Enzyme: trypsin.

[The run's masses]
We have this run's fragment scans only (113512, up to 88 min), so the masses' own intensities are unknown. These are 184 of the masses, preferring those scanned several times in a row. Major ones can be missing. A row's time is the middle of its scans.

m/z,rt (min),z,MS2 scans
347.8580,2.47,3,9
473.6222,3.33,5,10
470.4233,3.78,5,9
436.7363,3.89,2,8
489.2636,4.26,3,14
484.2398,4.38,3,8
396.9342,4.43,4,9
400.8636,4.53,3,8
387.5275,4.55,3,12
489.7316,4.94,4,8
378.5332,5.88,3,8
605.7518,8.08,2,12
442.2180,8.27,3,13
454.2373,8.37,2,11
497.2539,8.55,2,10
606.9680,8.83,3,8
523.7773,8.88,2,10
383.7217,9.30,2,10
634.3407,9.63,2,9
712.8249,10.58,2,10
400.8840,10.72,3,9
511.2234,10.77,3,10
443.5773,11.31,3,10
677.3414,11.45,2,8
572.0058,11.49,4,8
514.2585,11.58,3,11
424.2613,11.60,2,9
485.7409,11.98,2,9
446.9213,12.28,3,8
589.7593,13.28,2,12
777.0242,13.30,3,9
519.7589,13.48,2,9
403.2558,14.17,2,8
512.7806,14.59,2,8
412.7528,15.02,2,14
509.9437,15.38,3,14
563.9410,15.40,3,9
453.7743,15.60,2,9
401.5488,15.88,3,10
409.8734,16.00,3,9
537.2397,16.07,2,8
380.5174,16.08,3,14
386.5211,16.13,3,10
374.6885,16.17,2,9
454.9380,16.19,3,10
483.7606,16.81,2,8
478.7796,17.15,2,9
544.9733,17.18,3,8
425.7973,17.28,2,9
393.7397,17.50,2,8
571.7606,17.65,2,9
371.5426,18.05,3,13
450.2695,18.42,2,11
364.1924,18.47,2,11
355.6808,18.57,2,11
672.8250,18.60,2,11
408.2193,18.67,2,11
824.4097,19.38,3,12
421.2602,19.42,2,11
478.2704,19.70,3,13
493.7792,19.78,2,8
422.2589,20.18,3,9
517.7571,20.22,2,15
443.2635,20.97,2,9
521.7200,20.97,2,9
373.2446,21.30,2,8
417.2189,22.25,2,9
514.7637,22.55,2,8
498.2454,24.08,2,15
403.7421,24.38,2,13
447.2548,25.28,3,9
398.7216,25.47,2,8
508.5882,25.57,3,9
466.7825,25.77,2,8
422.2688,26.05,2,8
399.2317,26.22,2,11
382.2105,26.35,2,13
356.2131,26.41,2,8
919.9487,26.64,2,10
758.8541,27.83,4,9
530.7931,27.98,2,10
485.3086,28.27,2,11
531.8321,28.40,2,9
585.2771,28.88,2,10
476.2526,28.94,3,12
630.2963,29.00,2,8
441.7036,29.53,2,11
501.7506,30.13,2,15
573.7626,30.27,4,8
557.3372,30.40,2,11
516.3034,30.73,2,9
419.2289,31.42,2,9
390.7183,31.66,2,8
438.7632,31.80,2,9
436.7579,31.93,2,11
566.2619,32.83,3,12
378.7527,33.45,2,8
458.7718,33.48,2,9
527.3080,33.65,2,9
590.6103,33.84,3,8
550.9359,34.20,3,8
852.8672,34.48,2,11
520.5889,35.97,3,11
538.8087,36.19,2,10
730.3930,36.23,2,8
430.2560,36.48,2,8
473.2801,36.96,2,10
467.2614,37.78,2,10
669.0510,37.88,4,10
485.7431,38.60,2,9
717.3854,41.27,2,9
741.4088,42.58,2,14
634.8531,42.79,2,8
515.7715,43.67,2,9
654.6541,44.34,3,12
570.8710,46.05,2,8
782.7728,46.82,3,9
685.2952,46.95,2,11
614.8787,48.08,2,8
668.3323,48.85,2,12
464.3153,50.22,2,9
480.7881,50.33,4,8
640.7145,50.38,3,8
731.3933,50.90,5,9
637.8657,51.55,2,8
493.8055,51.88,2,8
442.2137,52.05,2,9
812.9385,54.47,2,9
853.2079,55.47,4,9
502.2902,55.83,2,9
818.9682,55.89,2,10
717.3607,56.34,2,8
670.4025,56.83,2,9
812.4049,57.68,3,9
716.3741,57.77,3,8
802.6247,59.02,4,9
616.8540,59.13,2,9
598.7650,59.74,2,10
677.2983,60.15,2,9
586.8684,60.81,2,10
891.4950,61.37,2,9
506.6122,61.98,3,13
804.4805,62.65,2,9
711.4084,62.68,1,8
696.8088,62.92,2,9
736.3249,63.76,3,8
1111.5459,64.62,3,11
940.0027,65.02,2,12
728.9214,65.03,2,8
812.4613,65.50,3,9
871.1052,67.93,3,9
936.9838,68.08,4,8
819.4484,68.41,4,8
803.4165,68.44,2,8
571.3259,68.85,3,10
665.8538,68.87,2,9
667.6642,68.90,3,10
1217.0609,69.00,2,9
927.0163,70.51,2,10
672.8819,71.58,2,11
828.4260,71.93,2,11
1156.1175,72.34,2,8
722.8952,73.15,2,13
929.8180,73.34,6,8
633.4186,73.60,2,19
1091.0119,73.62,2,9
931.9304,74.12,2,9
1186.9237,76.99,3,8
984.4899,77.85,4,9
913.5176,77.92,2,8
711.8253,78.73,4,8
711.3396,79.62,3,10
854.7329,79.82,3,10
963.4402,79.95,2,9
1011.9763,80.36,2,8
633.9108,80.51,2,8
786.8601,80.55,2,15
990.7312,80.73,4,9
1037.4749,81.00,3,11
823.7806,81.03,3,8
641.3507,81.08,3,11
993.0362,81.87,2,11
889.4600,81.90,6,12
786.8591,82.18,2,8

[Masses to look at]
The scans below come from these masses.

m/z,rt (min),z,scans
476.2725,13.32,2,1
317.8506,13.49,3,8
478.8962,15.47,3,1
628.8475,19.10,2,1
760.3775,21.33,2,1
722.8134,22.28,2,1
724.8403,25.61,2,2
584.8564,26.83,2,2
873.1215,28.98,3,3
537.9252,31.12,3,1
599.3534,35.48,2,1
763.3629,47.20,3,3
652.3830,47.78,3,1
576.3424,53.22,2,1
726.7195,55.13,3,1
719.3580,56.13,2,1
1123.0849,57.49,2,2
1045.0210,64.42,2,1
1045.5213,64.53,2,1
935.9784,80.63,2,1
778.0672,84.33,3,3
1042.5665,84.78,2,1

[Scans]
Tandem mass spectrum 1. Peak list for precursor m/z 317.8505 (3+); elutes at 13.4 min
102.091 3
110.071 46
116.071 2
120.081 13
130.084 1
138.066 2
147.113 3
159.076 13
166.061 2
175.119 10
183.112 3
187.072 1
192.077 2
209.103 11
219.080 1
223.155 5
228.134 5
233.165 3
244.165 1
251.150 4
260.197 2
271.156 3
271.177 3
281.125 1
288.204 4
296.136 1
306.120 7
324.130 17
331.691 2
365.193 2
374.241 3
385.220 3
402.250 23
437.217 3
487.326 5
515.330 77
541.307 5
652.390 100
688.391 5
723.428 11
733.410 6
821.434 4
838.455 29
Candidate sequences:
- LDAHLNLR	99%
Ion assignments:
m/z 652.390: y(5)
m/z 515.330: y(4)
m/z 110.071: imm(H)
m/z 838.455: y(7)
m/z 402.250: y(3)
m/z 324.130: int DAH
m/z 159.076: int DA-CO
m/z 723.428: y(6)
m/z 209.103: int AH
m/z 175.119: y(1)
m/z 228.134: int LN
m/z 223.155: int HL-CO
m/z 821.434: y(7)-NH3
m/z 251.150: int HL
m/z 288.204: y(2)
m/z 385.220: y(3)-NH3
m/z 437.217: b(4)
m/z 271.177: y(2)-NH3
m/z 365.193: int HLN
m/z 187.072: int DA

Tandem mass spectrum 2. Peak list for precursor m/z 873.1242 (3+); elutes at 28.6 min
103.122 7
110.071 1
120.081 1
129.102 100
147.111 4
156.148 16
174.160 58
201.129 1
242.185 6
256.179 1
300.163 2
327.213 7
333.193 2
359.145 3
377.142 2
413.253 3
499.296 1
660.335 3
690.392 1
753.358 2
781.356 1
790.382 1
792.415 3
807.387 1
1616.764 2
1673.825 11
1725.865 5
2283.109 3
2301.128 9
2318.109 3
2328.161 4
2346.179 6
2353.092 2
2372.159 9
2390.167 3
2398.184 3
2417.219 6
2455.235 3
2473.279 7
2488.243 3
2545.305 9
Candidate sequences: unidentified

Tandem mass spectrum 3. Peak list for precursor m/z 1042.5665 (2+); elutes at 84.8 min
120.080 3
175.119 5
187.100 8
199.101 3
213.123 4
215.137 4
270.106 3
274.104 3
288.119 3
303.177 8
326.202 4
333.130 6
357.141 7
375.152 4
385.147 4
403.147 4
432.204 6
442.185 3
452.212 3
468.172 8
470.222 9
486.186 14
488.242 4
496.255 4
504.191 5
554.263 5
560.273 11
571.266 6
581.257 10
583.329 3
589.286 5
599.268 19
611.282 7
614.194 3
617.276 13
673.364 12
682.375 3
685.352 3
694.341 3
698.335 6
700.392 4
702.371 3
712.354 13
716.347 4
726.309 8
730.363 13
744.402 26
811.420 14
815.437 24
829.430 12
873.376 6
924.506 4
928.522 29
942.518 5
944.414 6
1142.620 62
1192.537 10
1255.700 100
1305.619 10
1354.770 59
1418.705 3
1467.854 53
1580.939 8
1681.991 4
Candidate sequences:
- ESGETILVLVDLAALQEQR	99%
Ion assignments:
m/z 1255.700: y(11)
m/z 1142.620: y(10)
m/z 1354.770: y(12)
m/z 1467.854: y(13)
m/z 928.522: y(8)
m/z 744.402: y(6)
m/z 815.437: y(7)
m/z 599.268: b(6)-H2O
m/z 486.186: b(5)-H2O
m/z 811.420: b(8)-H2O
m/z 712.354: b(7)-H2O
m/z 730.363: b(7)
m/z 617.276: b(6)
m/z 673.364: y(5)
m/z 829.430: b(8)
m/z 560.273: y(4)
m/z 1580.939: y(14)
m/z 303.177: y(2)
m/z 589.286: a(6)
m/z 504.191: b(5)
m/z 942.518: b(9)
m/z 175.119: y(1)
m/z 924.506: b(9)-H2O
m/z 1681.991: y(15)
m/z 375.152: a(4)
m/z 403.147: b(4)
m/z 274.104: b(3)
m/z 288.119: int GET
m/z 702.371: a(7)
m/z 270.106: int GET-H2O

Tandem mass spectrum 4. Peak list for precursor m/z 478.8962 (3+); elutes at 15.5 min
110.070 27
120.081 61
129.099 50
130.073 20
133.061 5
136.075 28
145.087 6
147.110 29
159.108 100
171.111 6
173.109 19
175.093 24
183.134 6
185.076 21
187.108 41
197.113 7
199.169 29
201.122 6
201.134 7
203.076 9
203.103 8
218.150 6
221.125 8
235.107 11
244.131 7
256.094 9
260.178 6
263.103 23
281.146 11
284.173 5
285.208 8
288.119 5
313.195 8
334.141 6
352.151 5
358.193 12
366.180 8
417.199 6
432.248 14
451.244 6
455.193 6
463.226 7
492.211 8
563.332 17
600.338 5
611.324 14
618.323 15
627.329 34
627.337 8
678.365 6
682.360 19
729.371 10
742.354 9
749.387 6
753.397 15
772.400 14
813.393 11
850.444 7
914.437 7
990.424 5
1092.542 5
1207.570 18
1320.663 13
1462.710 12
Candidate sequences:
- SVFDATADPVM[Oxidation]HK at M+1	90%
- SVFDATADP[Oxidation]VMHK at M+1	10%
Localization is not certain.
Ion assignments (top candidate):
m/z 120.081: imm(F)
m/z 187.108: b(2)
m/z 627.329: y(5)
m/z 147.110: y(1)
m/z 110.070: imm(H)
m/z 563.332: y(5)-CH4SO
m/z 813.393: y(7)
m/z 742.354: y(6)
m/z 914.437: y(8)
m/z 850.444: y(8)-CH4SO
m/z 244.131: int ATA
m/z 334.141: int FDA
m/z 288.119: int DAT
m/z 284.173: y(2)

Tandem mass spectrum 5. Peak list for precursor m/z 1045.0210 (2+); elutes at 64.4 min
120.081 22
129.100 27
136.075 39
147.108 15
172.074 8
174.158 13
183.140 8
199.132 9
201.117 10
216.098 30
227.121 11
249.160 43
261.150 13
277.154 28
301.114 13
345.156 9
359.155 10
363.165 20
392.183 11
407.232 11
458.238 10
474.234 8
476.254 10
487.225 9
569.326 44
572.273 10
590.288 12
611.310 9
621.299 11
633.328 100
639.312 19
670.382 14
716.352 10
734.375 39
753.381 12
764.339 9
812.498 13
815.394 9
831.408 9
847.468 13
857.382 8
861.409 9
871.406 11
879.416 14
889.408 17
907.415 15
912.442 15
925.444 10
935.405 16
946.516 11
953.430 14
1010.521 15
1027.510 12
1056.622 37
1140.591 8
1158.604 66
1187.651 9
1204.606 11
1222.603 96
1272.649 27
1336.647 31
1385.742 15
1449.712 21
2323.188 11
Candidate sequences:
- YLSQFLNPDYLTPELM[Oxidation]K at M+1	99%
Ion assignments:
m/z 633.328: y(5)
m/z 1222.603: y(10)
m/z 1158.604: y(10)-CH4SO
m/z 569.326: y(5)-CH4SO
m/z 249.160: a(2)
m/z 734.375: y(6)
m/z 136.075: imm(Y)
m/z 1336.647: y(11)
m/z 216.098: int SQ
m/z 277.154: b(2)
m/z 1272.649: y(11)-CH4SO
m/z 120.081: imm(F)
m/z 363.165: int SQF
m/z 639.312: b(5)
m/z 1010.521: y(8)
m/z 392.183: int DYL
m/z 621.299: b(5)-H2O
m/z 407.232: y(3)
m/z 476.254: int LSQF
m/z 345.156: int SQF-H2O
m/z 487.225: int PELM[Oxidation]
m/z 474.234: b(4)-H2O

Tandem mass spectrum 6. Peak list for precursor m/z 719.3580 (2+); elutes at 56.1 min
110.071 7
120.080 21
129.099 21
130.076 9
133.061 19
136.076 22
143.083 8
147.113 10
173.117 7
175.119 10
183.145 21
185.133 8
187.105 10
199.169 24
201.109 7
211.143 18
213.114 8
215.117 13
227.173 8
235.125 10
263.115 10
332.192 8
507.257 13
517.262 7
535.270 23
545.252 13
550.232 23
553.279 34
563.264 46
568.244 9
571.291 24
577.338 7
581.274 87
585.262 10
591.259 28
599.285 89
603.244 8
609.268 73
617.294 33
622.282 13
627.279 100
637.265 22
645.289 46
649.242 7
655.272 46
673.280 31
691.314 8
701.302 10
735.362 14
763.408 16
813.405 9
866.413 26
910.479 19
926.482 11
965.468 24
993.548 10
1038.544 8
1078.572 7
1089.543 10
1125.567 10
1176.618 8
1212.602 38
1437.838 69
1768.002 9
Candidate sequences:
- DFPIVMLN[Deamidated]STGSR	90%
Ion assignments:
m/z 866.413: y(8)
m/z 965.468: y(9)
m/z 120.080: imm(F)
m/z 735.362: y(7)
m/z 507.257: y(5)
m/z 622.282: y(6)
m/z 175.119: y(1)
m/z 1078.572: y(10)

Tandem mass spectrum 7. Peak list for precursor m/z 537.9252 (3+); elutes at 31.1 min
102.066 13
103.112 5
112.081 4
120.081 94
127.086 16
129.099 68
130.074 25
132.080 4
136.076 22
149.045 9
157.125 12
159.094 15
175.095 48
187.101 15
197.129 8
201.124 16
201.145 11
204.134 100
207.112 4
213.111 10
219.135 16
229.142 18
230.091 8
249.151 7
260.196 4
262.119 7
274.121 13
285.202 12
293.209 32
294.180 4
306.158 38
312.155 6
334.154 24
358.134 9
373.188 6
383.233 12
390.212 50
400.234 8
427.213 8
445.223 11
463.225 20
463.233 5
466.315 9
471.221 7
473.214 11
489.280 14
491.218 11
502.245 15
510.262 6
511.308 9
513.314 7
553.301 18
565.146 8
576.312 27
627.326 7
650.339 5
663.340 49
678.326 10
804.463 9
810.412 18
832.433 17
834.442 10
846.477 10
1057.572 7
Candidate sequences:
- DNQLETTFSSVNTR	99%
Ion assignments:
m/z 120.081: imm(F)
m/z 390.212: y(3)
m/z 663.340: y(6)
m/z 576.312: y(5)
m/z 130.074: y(2)-NH3++
m/z 810.412: y(7)
m/z 489.280: y(4)
m/z 358.134: b(3)
m/z 471.221: b(4)
m/z 373.188: y(3)-NH3

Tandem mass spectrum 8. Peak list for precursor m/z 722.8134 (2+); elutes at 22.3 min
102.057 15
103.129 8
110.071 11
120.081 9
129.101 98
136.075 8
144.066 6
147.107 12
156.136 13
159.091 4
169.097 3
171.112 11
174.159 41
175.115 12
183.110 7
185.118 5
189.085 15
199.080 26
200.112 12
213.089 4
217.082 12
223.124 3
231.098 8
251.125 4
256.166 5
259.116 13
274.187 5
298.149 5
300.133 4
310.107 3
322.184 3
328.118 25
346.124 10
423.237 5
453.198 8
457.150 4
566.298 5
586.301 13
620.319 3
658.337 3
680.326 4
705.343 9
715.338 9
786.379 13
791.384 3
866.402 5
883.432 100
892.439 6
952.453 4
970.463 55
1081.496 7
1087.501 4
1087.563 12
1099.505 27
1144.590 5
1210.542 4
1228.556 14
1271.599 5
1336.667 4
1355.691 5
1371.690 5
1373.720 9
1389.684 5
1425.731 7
Candidate sequences:
- DTEESPAEYTFR	99%
Ion assignments:
m/z 883.432: y(7)
m/z 970.463: y(8)
m/z 1099.505: y(9)
m/z 328.118: b(3)-H2O
m/z 189.085: a(2)
m/z 1228.556: y(10)
m/z 786.379: y(6)
m/z 586.301: y(4)
m/z 217.082: b(2)
m/z 346.124: b(3)
m/z 715.338: y(5)
m/z 120.081: imm(F)
m/z 231.098: int TE
m/z 136.075: imm(Y)
m/z 1081.496: y(9)-H2O
m/z 423.237: y(3)
m/z 866.402: y(7)-NH3
m/z 1210.542: y(10)-H2O
m/z 213.089: int TE-H2O
m/z 457.150: b(4)-H2O
m/z 952.453: y(8)-H2O
m/z 322.184: y(2)
m/z 169.097: int PA

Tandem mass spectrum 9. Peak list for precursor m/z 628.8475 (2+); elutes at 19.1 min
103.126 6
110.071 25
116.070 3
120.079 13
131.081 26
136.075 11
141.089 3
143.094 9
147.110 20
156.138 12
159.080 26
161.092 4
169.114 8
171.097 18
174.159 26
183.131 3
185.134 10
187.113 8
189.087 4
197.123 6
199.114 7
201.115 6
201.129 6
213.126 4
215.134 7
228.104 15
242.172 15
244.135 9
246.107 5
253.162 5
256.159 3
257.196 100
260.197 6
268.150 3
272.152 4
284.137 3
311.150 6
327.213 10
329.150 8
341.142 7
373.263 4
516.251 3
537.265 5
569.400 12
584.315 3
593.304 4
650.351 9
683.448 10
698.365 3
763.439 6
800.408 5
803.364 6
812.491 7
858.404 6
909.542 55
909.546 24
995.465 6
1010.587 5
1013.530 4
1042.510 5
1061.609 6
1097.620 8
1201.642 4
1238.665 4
Candidate sequences:
- SASTPENPVLLK at M+1	99%
Ion assignments:
m/z 909.542: y(8)
m/z 131.081: a(2)
m/z 147.110: y(1)
m/z 569.400: y(5)
m/z 683.448: y(6)
m/z 650.351: int PENPVL
m/z 1097.620: y(10)
m/z 329.150: b(4)-H2O
m/z 812.491: y(7)
m/z 260.197: y(2)
m/z 1010.587: y(9)
m/z 246.107: b(3)
m/z 537.265: int PENPV

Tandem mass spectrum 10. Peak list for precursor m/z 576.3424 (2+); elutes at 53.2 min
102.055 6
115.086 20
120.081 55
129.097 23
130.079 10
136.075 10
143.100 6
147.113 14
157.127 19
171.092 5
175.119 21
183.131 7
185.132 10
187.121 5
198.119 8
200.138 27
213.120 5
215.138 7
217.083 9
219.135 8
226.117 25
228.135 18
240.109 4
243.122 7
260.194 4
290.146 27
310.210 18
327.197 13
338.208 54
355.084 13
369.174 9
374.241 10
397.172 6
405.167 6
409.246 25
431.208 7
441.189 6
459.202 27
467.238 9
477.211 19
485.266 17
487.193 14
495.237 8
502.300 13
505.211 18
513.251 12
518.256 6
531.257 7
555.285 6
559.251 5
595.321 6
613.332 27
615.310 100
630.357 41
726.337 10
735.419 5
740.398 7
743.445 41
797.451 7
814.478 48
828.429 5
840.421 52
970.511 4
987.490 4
Candidate sequences:
- [Gln->pyro-Glu]-QLIALQQNIK	99%
Ion assignments:
m/z 338.208: b(3)
m/z 814.478: y(7)
m/z 743.445: y(6)
m/z 630.357: y(5)
m/z 613.332: y(5)-NH3
m/z 409.246: b(4)
m/z 310.210: a(3)
m/z 147.113: y(1)
m/z 502.300: y(4)
m/z 374.241: y(3)
m/z 797.451: y(7)-NH3
m/z 260.194: y(2)

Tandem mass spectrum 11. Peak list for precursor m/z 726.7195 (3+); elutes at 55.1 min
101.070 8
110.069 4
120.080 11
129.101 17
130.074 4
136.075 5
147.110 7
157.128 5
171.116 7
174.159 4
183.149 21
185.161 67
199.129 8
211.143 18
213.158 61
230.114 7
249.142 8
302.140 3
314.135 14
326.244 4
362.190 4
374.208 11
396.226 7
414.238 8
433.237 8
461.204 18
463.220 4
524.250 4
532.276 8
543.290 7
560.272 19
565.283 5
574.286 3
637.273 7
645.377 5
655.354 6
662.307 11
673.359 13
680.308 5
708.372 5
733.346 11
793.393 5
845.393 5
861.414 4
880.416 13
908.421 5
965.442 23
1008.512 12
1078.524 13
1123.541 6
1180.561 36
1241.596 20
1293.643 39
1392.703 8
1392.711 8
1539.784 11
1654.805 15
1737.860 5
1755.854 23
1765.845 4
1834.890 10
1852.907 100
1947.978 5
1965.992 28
Candidate sequences:
- IVLPTDFVIGDKFANDANTK	99%
Ion assignments:
m/z 1852.907: y(17)
m/z 213.158: b(2)
m/z 1293.643: y(12)
m/z 1180.561: y(11)
m/z 1965.992: y(18)
m/z 1755.854: y(16)
m/z 183.149: int LP-CO
m/z 560.272: int PTDFV
m/z 211.143: int LP
m/z 461.204: int PTDF
m/z 129.101: y(1)-H2O
m/z 1654.805: y(15)
m/z 314.135: int PTD
m/z 880.416: y(8)
m/z 673.359: int PTDFVI
m/z 1008.512: y(9)
m/z 120.080: imm(F)
m/z 662.307: y(6)
m/z 733.346: y(7)
m/z 1539.784: y(14)
m/z 1834.890: y(17)-H2O
m/z 414.238: int IGDK
m/z 1392.711: y(13)
m/z 433.237: y(4)
m/z 147.110: y(1)
m/z 1123.541: y(10)
m/z 1737.860: y(16)-H2O
m/z 1947.978: y(18)-H2O
m/z 326.244: b(3)
m/z 463.220: int TDFV

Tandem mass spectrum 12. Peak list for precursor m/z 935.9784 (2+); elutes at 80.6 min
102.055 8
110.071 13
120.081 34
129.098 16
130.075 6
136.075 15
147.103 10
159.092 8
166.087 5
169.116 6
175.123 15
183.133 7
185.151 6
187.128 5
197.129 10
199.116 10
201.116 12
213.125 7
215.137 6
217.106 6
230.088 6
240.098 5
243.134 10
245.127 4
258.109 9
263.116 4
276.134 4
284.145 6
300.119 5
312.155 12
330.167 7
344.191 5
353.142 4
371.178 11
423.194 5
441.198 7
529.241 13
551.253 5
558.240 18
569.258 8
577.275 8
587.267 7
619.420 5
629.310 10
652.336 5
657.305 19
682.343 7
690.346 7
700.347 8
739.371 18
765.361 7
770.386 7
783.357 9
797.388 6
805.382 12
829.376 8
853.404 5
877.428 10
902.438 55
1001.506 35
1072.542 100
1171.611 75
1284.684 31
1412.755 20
Candidate sequences:
- ESLEQLVAVYSNYISR	99%
Ion assignments:
m/z 1072.542: y(9)
m/z 1171.611: y(10)
m/z 902.438: y(7)
m/z 1001.506: y(8)
m/z 1284.684: y(11)
m/z 1412.755: y(12)
m/z 739.371: y(6)
m/z 136.075: imm(Y)
m/z 312.155: b(3)-H2O
m/z 243.134: int LE
m/z 258.109: int EQ
m/z 569.258: b(5)-H2O
m/z 102.055: a(1)
m/z 700.347: b(6)
m/z 587.267: b(5)
m/z 682.343: b(6)-H2O
m/z 441.198: b(4)-H2O
m/z 330.167: b(3)
m/z 215.137: int LE-CO
m/z 652.336: y(5)
m/z 240.098: int EQ-H2O
m/z 245.127: y(2)-NH3

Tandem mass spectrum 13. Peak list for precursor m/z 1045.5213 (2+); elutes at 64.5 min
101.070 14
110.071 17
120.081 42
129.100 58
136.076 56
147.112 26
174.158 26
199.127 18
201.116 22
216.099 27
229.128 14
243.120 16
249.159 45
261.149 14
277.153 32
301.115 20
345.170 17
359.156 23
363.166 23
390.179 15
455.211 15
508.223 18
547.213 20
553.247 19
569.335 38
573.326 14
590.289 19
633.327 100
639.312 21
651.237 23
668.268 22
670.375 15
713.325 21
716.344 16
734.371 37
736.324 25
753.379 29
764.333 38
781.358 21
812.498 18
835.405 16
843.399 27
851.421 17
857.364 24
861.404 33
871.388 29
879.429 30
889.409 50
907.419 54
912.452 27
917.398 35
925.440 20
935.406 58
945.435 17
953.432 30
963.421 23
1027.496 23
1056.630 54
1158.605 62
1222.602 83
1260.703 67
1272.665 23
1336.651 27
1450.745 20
Candidate sequences:
- YLSQFLNPDYLTPELM[Oxidation]K at M+2	80%
- YLSQFLNPDYLTP[Oxidation]ELMK at M+2	5%
- none of these	15%
Localization is not certain.
Ion assignments (top candidate):
m/z 633.327: y(5)
m/z 1222.602: y(10)
m/z 1158.605: y(10)-CH4SO
m/z 136.076: imm(Y)
m/z 249.159: a(2)
m/z 120.081: imm(F)
m/z 734.371: y(6)
m/z 277.153: b(2)
m/z 1336.651: y(11)
m/z 147.112: y(1)
m/z 363.166: int SQF
m/z 639.312: b(5)
m/z 670.375: y(6)-CH4SO
m/z 101.070: imm(Q)

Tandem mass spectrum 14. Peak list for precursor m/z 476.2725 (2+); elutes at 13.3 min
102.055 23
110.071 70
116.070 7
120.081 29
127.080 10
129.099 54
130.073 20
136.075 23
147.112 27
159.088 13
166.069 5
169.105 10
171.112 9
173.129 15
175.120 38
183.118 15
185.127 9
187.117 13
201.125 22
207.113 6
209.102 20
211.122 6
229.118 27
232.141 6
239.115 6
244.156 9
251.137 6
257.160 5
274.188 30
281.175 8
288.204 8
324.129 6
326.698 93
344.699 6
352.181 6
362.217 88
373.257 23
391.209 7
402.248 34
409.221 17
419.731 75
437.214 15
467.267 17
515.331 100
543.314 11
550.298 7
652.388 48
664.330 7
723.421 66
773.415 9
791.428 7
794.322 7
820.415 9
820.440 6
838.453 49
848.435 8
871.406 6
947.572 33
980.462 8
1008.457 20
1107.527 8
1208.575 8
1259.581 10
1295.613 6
Same neutral mass as scan 1, in a different charge state and at about the same time. Recurring here: scan 1's b(4), y(1), y(2), y(3), y(4), y(5), y(6) and y(7).
Candidate sequences:
- LDAHLNLR	99%
Ion assignments:
m/z 515.331: y(4)
m/z 326.698: y(5)++
m/z 362.217: y(6)++
m/z 419.731: y(7)++
m/z 110.071: imm(H)
m/z 723.421: y(6)
m/z 838.453: y(7)
m/z 652.388: y(5)
m/z 175.120: y(1)
m/z 402.248: y(3)
m/z 229.118: b(2)
m/z 201.125: a(2)
m/z 209.102: int AH
m/z 409.221: a(4)
m/z 467.267: parent-H2O++
m/z 437.214: b(4)
m/z 288.204: y(2)
m/z 550.298: b(5)
m/z 820.440: y(7)-H2O
m/z 324.129: int DAH

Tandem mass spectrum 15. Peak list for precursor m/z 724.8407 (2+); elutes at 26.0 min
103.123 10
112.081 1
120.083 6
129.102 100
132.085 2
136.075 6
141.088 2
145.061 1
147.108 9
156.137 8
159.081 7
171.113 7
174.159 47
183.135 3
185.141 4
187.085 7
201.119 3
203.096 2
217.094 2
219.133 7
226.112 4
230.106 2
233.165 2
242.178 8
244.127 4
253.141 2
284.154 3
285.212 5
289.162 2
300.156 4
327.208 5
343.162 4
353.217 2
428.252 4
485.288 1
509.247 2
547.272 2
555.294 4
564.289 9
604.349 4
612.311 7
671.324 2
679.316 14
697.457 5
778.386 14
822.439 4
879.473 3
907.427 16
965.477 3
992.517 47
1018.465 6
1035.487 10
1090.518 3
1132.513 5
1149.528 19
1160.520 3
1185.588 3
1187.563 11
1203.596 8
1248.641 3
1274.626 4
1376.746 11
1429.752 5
Candidate sequences:
- DAINQEVDQFNR	99%
Ion assignments:
m/z 1149.528: y(9)
m/z 907.427: y(7)
m/z 778.386: y(6)
m/z 679.316: y(5)
m/z 1035.487: y(8)
m/z 564.289: y(4)
m/z 120.083: imm(F)
m/z 1018.465: y(8)-NH3
m/z 1132.513: y(9)-NH3
m/z 343.162: int VDQ
m/z 300.156: b(3)
m/z 1160.520: b(10)
m/z 289.162: y(2)
m/z 509.247: y(8)-H2O++

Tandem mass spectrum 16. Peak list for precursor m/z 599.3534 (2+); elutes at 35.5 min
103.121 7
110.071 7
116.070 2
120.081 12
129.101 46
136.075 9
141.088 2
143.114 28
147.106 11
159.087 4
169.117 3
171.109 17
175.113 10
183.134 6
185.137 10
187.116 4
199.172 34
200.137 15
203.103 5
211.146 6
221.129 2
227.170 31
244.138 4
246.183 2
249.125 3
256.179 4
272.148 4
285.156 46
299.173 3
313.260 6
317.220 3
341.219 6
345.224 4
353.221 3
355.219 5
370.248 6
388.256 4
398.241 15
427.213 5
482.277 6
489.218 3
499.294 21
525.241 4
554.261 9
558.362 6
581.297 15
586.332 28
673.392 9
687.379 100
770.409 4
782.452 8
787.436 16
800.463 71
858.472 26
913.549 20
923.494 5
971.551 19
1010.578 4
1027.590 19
Candidate sequences:
- AVNLLTSPINR	99%
Ion assignments:
m/z 687.379: y(6)
m/z 800.463: y(7)
m/z 285.156: b(3)
m/z 586.332: y(5)
m/z 499.294: y(4)
m/z 913.549: y(8)
m/z 1027.590: y(9)
m/z 398.241: b(4)
m/z 782.452: y(7)-H2O
m/z 211.146: int PI
m/z 482.277: y(4)-NH3
m/z 370.248: a(4)
m/z 341.219: int NLL

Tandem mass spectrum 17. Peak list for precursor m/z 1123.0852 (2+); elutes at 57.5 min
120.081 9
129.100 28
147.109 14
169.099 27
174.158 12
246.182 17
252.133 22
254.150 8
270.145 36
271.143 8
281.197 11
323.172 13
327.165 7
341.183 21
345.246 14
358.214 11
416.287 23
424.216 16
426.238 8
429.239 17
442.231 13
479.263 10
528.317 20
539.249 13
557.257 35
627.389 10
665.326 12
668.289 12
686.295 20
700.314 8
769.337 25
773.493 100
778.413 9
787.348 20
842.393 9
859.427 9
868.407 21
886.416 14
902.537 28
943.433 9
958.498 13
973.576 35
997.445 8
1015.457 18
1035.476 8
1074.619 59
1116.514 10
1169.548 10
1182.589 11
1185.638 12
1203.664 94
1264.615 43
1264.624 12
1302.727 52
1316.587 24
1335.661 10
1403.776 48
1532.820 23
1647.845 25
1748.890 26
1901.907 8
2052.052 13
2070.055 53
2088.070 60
Candidate sequences:
- GVPATATDETVETAEPFLAVVK	99%
Ion assignments:
m/z 773.493: y(7)
m/z 1203.664: y(11)
m/z 1074.619: y(10)
m/z 1302.727: y(12)
m/z 1403.776: y(13)
m/z 270.145: int PAT
m/z 557.257: int PATATD
m/z 973.576: y(9)
m/z 902.537: y(8)
m/z 129.100: a(2)
m/z 169.099: int PA
m/z 1748.890: y(16)
m/z 1647.845: y(15)
m/z 416.287: y(4)
m/z 1532.820: y(14)
m/z 252.133: int PAT-H2O
m/z 341.183: int PATA
m/z 528.317: int PFLAV
m/z 246.182: y(2)
m/z 345.246: y(3)
m/z 442.231: int PATAT
m/z 1185.638: y(11)-H2O
m/z 358.214: int PFL
m/z 627.389: int PFLAVV
m/z 479.263: b(6)-H2O
m/z 943.433: b(10)
m/z 120.081: imm(F)
m/z 842.393: b(9)
m/z 254.150: b(3)
m/z 426.238: b(5)

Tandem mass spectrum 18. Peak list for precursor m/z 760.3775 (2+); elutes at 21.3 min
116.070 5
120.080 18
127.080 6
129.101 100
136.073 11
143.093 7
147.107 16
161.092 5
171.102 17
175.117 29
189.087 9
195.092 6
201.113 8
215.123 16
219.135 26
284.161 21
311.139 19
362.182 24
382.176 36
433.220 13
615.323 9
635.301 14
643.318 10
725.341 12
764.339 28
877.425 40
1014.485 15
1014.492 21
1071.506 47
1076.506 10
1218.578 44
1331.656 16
Candidate sequences:
- STLFGHLETTEER	90%
Ion assignments:
m/z 1071.506: y(9)
m/z 1218.578: y(10)
m/z 877.425: y(7)
m/z 175.117: y(1)
m/z 764.339: y(6)
m/z 284.161: b(3)-H2O
m/z 120.080: imm(F)
m/z 1331.656: y(11)
m/z 1014.485: y(8)
m/z 635.301: y(5)
m/z 643.318: b(6)
m/z 189.087: b(2)
m/z 615.323: a(6)
m/z 161.092: a(2)

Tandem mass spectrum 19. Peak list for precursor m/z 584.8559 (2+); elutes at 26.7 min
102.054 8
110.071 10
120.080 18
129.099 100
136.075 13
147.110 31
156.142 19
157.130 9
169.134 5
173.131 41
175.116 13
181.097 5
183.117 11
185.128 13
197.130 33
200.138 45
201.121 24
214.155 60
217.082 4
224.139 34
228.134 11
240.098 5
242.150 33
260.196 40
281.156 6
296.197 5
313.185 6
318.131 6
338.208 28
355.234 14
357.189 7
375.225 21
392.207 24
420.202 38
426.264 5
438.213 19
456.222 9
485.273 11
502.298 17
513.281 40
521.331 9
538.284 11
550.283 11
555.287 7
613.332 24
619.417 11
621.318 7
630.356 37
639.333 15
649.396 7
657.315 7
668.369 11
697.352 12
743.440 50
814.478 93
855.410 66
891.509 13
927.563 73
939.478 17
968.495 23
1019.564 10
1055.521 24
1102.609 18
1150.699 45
Compared with scan 10, the neutral mass is about 17.03 Da heavier. The peaks in common include scan 10's y(1), y(2), y(4), y(5), y(6) and y(7). Moved by the same mass: scan 10's b(3) to 355.234.
Candidate sequences:
- QLIALQQNIK	99%
Ion assignments:
m/z 814.478: y(7)
m/z 927.563: y(8)
m/z 214.155: a(2)
m/z 743.440: y(6)
m/z 260.196: y(2)
m/z 630.356: y(5)
m/z 224.139: b(2)-H2O
m/z 242.150: b(2)
m/z 147.110: y(1)
m/z 338.208: b(3)-NH3
m/z 613.332: y(5)-NH3
m/z 502.298: y(4)
m/z 355.234: b(3)
m/z 891.509: b(8)-H2O
m/z 485.273: y(4)-NH3
m/z 649.396: b(6)-H2O
m/z 313.185: int ALQ
Apparently also in the isolation window: LSISETYDLK (2+, m/z 584.81): b(2) 201.121, y(3) 375.225, y(4) 538.284, y(5) 639.333, y(7) 855.410, y(8) 968.495, y(9) 1055.521

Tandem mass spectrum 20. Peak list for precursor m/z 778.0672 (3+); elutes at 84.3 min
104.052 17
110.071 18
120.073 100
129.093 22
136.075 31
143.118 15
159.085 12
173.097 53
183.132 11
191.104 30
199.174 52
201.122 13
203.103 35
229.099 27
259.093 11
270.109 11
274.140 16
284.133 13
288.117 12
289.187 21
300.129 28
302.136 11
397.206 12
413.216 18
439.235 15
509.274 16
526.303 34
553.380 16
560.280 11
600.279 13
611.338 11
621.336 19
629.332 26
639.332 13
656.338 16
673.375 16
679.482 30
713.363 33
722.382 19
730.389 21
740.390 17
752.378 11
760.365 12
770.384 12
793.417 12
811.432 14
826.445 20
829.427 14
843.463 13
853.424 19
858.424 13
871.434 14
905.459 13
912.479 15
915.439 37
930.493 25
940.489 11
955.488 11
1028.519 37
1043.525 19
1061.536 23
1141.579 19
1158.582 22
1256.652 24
Candidate sequences:
- IINNAFGIEEGLMTTVHSITAT	90%
Ion assignments:
m/z 526.303: b(5)
m/z 713.363: b(7)-NH3
m/z 191.104: y(2)
m/z 629.332: y(6)
m/z 930.493: y(9)
m/z 1061.536: y(10)
m/z 1158.582: b(11)
m/z 730.389: b(7)
m/z 826.445: b(8)-NH3
m/z 1141.579: b(11)-NH3
m/z 1043.525: y(10)-H2O
m/z 110.071: imm(H)
m/z 413.216: int INNA
m/z 104.052: imm(M)
m/z 274.140: y(3)-H2O
m/z 673.375: b(6)
m/z 656.338: b(6)-NH3
m/z 509.274: b(5)-NH3
m/z 439.235: int TTVH
m/z 912.479: y(9)-H2O
m/z 829.427: y(8)
m/z 811.432: y(8)-H2O
m/z 843.463: b(8)
m/z 955.488: b(9)-NH3

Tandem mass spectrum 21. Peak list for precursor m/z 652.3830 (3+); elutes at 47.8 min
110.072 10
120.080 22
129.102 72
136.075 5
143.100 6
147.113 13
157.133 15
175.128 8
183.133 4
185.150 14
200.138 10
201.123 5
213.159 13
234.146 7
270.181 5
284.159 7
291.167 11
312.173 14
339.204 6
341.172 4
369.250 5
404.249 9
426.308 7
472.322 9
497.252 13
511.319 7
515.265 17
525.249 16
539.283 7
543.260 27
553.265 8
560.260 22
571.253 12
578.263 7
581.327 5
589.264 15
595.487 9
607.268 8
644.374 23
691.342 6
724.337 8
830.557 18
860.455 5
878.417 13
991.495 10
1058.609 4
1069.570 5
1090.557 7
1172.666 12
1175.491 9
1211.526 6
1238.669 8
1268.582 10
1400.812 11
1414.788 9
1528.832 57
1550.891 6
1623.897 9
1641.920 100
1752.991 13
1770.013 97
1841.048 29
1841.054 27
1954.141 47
Candidate sequences:
- LAKLNQLLRIEEELGSK at M+1	99%
Ion assignments:
m/z 1641.920: y(14)
m/z 1770.013: y(15)
m/z 129.102: y(1)-H2O
m/z 1528.832: y(13)
m/z 1954.141: parent
m/z 1841.048: y(16)
m/z 157.133: a(2)
m/z 1752.991: y(15)-NH3
m/z 147.113: y(1)
m/z 291.167: y(3)
m/z 1414.788: y(12)
m/z 1623.897: y(14)-H2O
m/z 404.249: y(4)
m/z 234.146: y(2)
m/z 426.308: b(4)
m/z 1550.891: b(13)

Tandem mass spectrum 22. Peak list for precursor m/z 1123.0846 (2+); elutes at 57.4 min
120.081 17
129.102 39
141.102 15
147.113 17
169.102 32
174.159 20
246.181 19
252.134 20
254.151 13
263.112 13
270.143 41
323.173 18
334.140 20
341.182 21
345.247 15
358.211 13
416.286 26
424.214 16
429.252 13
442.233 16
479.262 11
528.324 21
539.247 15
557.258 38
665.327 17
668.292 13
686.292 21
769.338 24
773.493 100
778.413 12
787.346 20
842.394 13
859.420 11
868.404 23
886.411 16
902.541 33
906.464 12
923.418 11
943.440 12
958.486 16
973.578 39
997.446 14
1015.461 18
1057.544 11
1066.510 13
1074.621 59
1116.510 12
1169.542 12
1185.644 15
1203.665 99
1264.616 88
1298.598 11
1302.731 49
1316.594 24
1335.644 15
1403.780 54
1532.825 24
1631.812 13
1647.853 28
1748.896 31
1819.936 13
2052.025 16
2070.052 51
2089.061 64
Same precursor as scan 17 and at about the same time. Recurring here: scan 17's y(9), y(10), y(11), y(12), y(13), y(14), y(15) and y(16).
Candidate sequences:
- GVPATATDETVETAEPFLAVVK	99%
Ion assignments:
m/z 773.493: y(7)
m/z 1203.665: y(11)
m/z 2089.061: y(20)
m/z 1074.621: y(10)
m/z 1403.780: y(13)
m/z 1302.731: y(12)
m/z 270.143: int PAT
m/z 973.578: y(9)
m/z 129.102: a(2)
m/z 557.258: int PATATD
m/z 902.541: y(8)
m/z 1748.896: y(16)
m/z 1647.853: y(15)
m/z 416.286: y(4)
m/z 1532.825: y(14)
m/z 341.182: int PATA
m/z 252.134: int PAT-H2O
m/z 246.181: y(2)
m/z 147.113: y(1)
m/z 120.081: imm(F)
m/z 442.233: int PATAT
m/z 345.247: y(3)
m/z 1185.644: y(11)-H2O
m/z 1819.936: y(17)
m/z 358.211: int PFL
m/z 254.151: b(3)
m/z 842.394: b(9)
m/z 429.252: int PFLA
m/z 943.440: b(10)
m/z 479.262: b(6)-H2O

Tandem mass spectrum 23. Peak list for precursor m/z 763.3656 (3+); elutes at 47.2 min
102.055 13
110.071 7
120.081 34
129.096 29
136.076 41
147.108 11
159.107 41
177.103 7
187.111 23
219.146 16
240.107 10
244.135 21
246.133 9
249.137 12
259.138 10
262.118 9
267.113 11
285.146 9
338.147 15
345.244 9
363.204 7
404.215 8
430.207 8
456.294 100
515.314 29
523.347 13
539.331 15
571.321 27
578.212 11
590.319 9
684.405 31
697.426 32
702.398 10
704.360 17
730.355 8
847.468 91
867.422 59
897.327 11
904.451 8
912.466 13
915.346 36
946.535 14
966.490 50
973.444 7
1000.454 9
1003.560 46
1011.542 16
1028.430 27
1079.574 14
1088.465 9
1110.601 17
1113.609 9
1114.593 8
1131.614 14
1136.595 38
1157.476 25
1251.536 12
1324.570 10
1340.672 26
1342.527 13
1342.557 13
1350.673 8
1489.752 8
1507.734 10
Candidate sequences:
- EHAPYSDDLEQGVYLDPLAR	99%
Ion assignments:
m/z 456.294: y(4)
m/z 847.468: y(7)
m/z 1003.560: y(9)
m/z 136.076: imm(Y)
m/z 915.346: b(8)
m/z 684.405: y(6)
m/z 571.321: y(5)
m/z 1028.430: b(9)
m/z 1157.476: b(10)
m/z 338.147: b(3)
m/z 1131.614: y(10)
m/z 946.535: y(8)
m/z 1342.557: b(12)
m/z 102.055: a(1)
m/z 267.113: b(2)
m/z 578.212: int PYSDD
m/z 1113.609: y(10)-H2O
m/z 1114.593: y(10)-NH3
m/z 110.071: imm(H)

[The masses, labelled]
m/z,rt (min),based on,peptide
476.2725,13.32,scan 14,LDAHLNLR
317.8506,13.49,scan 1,LDAHLNLR
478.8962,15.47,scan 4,SVFDATADPVM[Oxidation]HK at M+1 (site uncertain)
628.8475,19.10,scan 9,SASTPENPVLLK at M+1
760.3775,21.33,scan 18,STLFGHLETTEER
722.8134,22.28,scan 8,DTEESPAEYTFR
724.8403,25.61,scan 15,DAINQEVDQFNR
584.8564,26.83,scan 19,QLIALQQNIK
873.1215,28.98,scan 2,unassigned
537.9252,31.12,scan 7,DNQLETTFSSVNTR
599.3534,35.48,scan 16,AVNLLTSPINR
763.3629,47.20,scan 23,EHAPYSDDLEQGVYLDPLAR
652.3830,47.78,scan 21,LAKLNQLLRIEEELGSK at M+1
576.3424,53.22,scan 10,[Gln->pyro-Glu]-QLIALQQNIK
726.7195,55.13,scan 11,IVLPTDFVIGDKFANDANTK
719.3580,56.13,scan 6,DFPIVMLN[Deamidated]STGSR
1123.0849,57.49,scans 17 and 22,GVPATATDETVETAEPFLAVVK
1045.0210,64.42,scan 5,YLSQFLNPDYLTPELM[Oxidation]K at M+1
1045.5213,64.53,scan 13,YLSQFLNPDYLTPELM[Oxidation]K at M+2 (site uncertain)
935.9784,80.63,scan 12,ESLEQLVAVYSNYISR
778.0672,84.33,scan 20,IINNAFGIEEGLMTTVHSITAT
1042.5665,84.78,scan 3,ESGETILVLVDLAALQEQR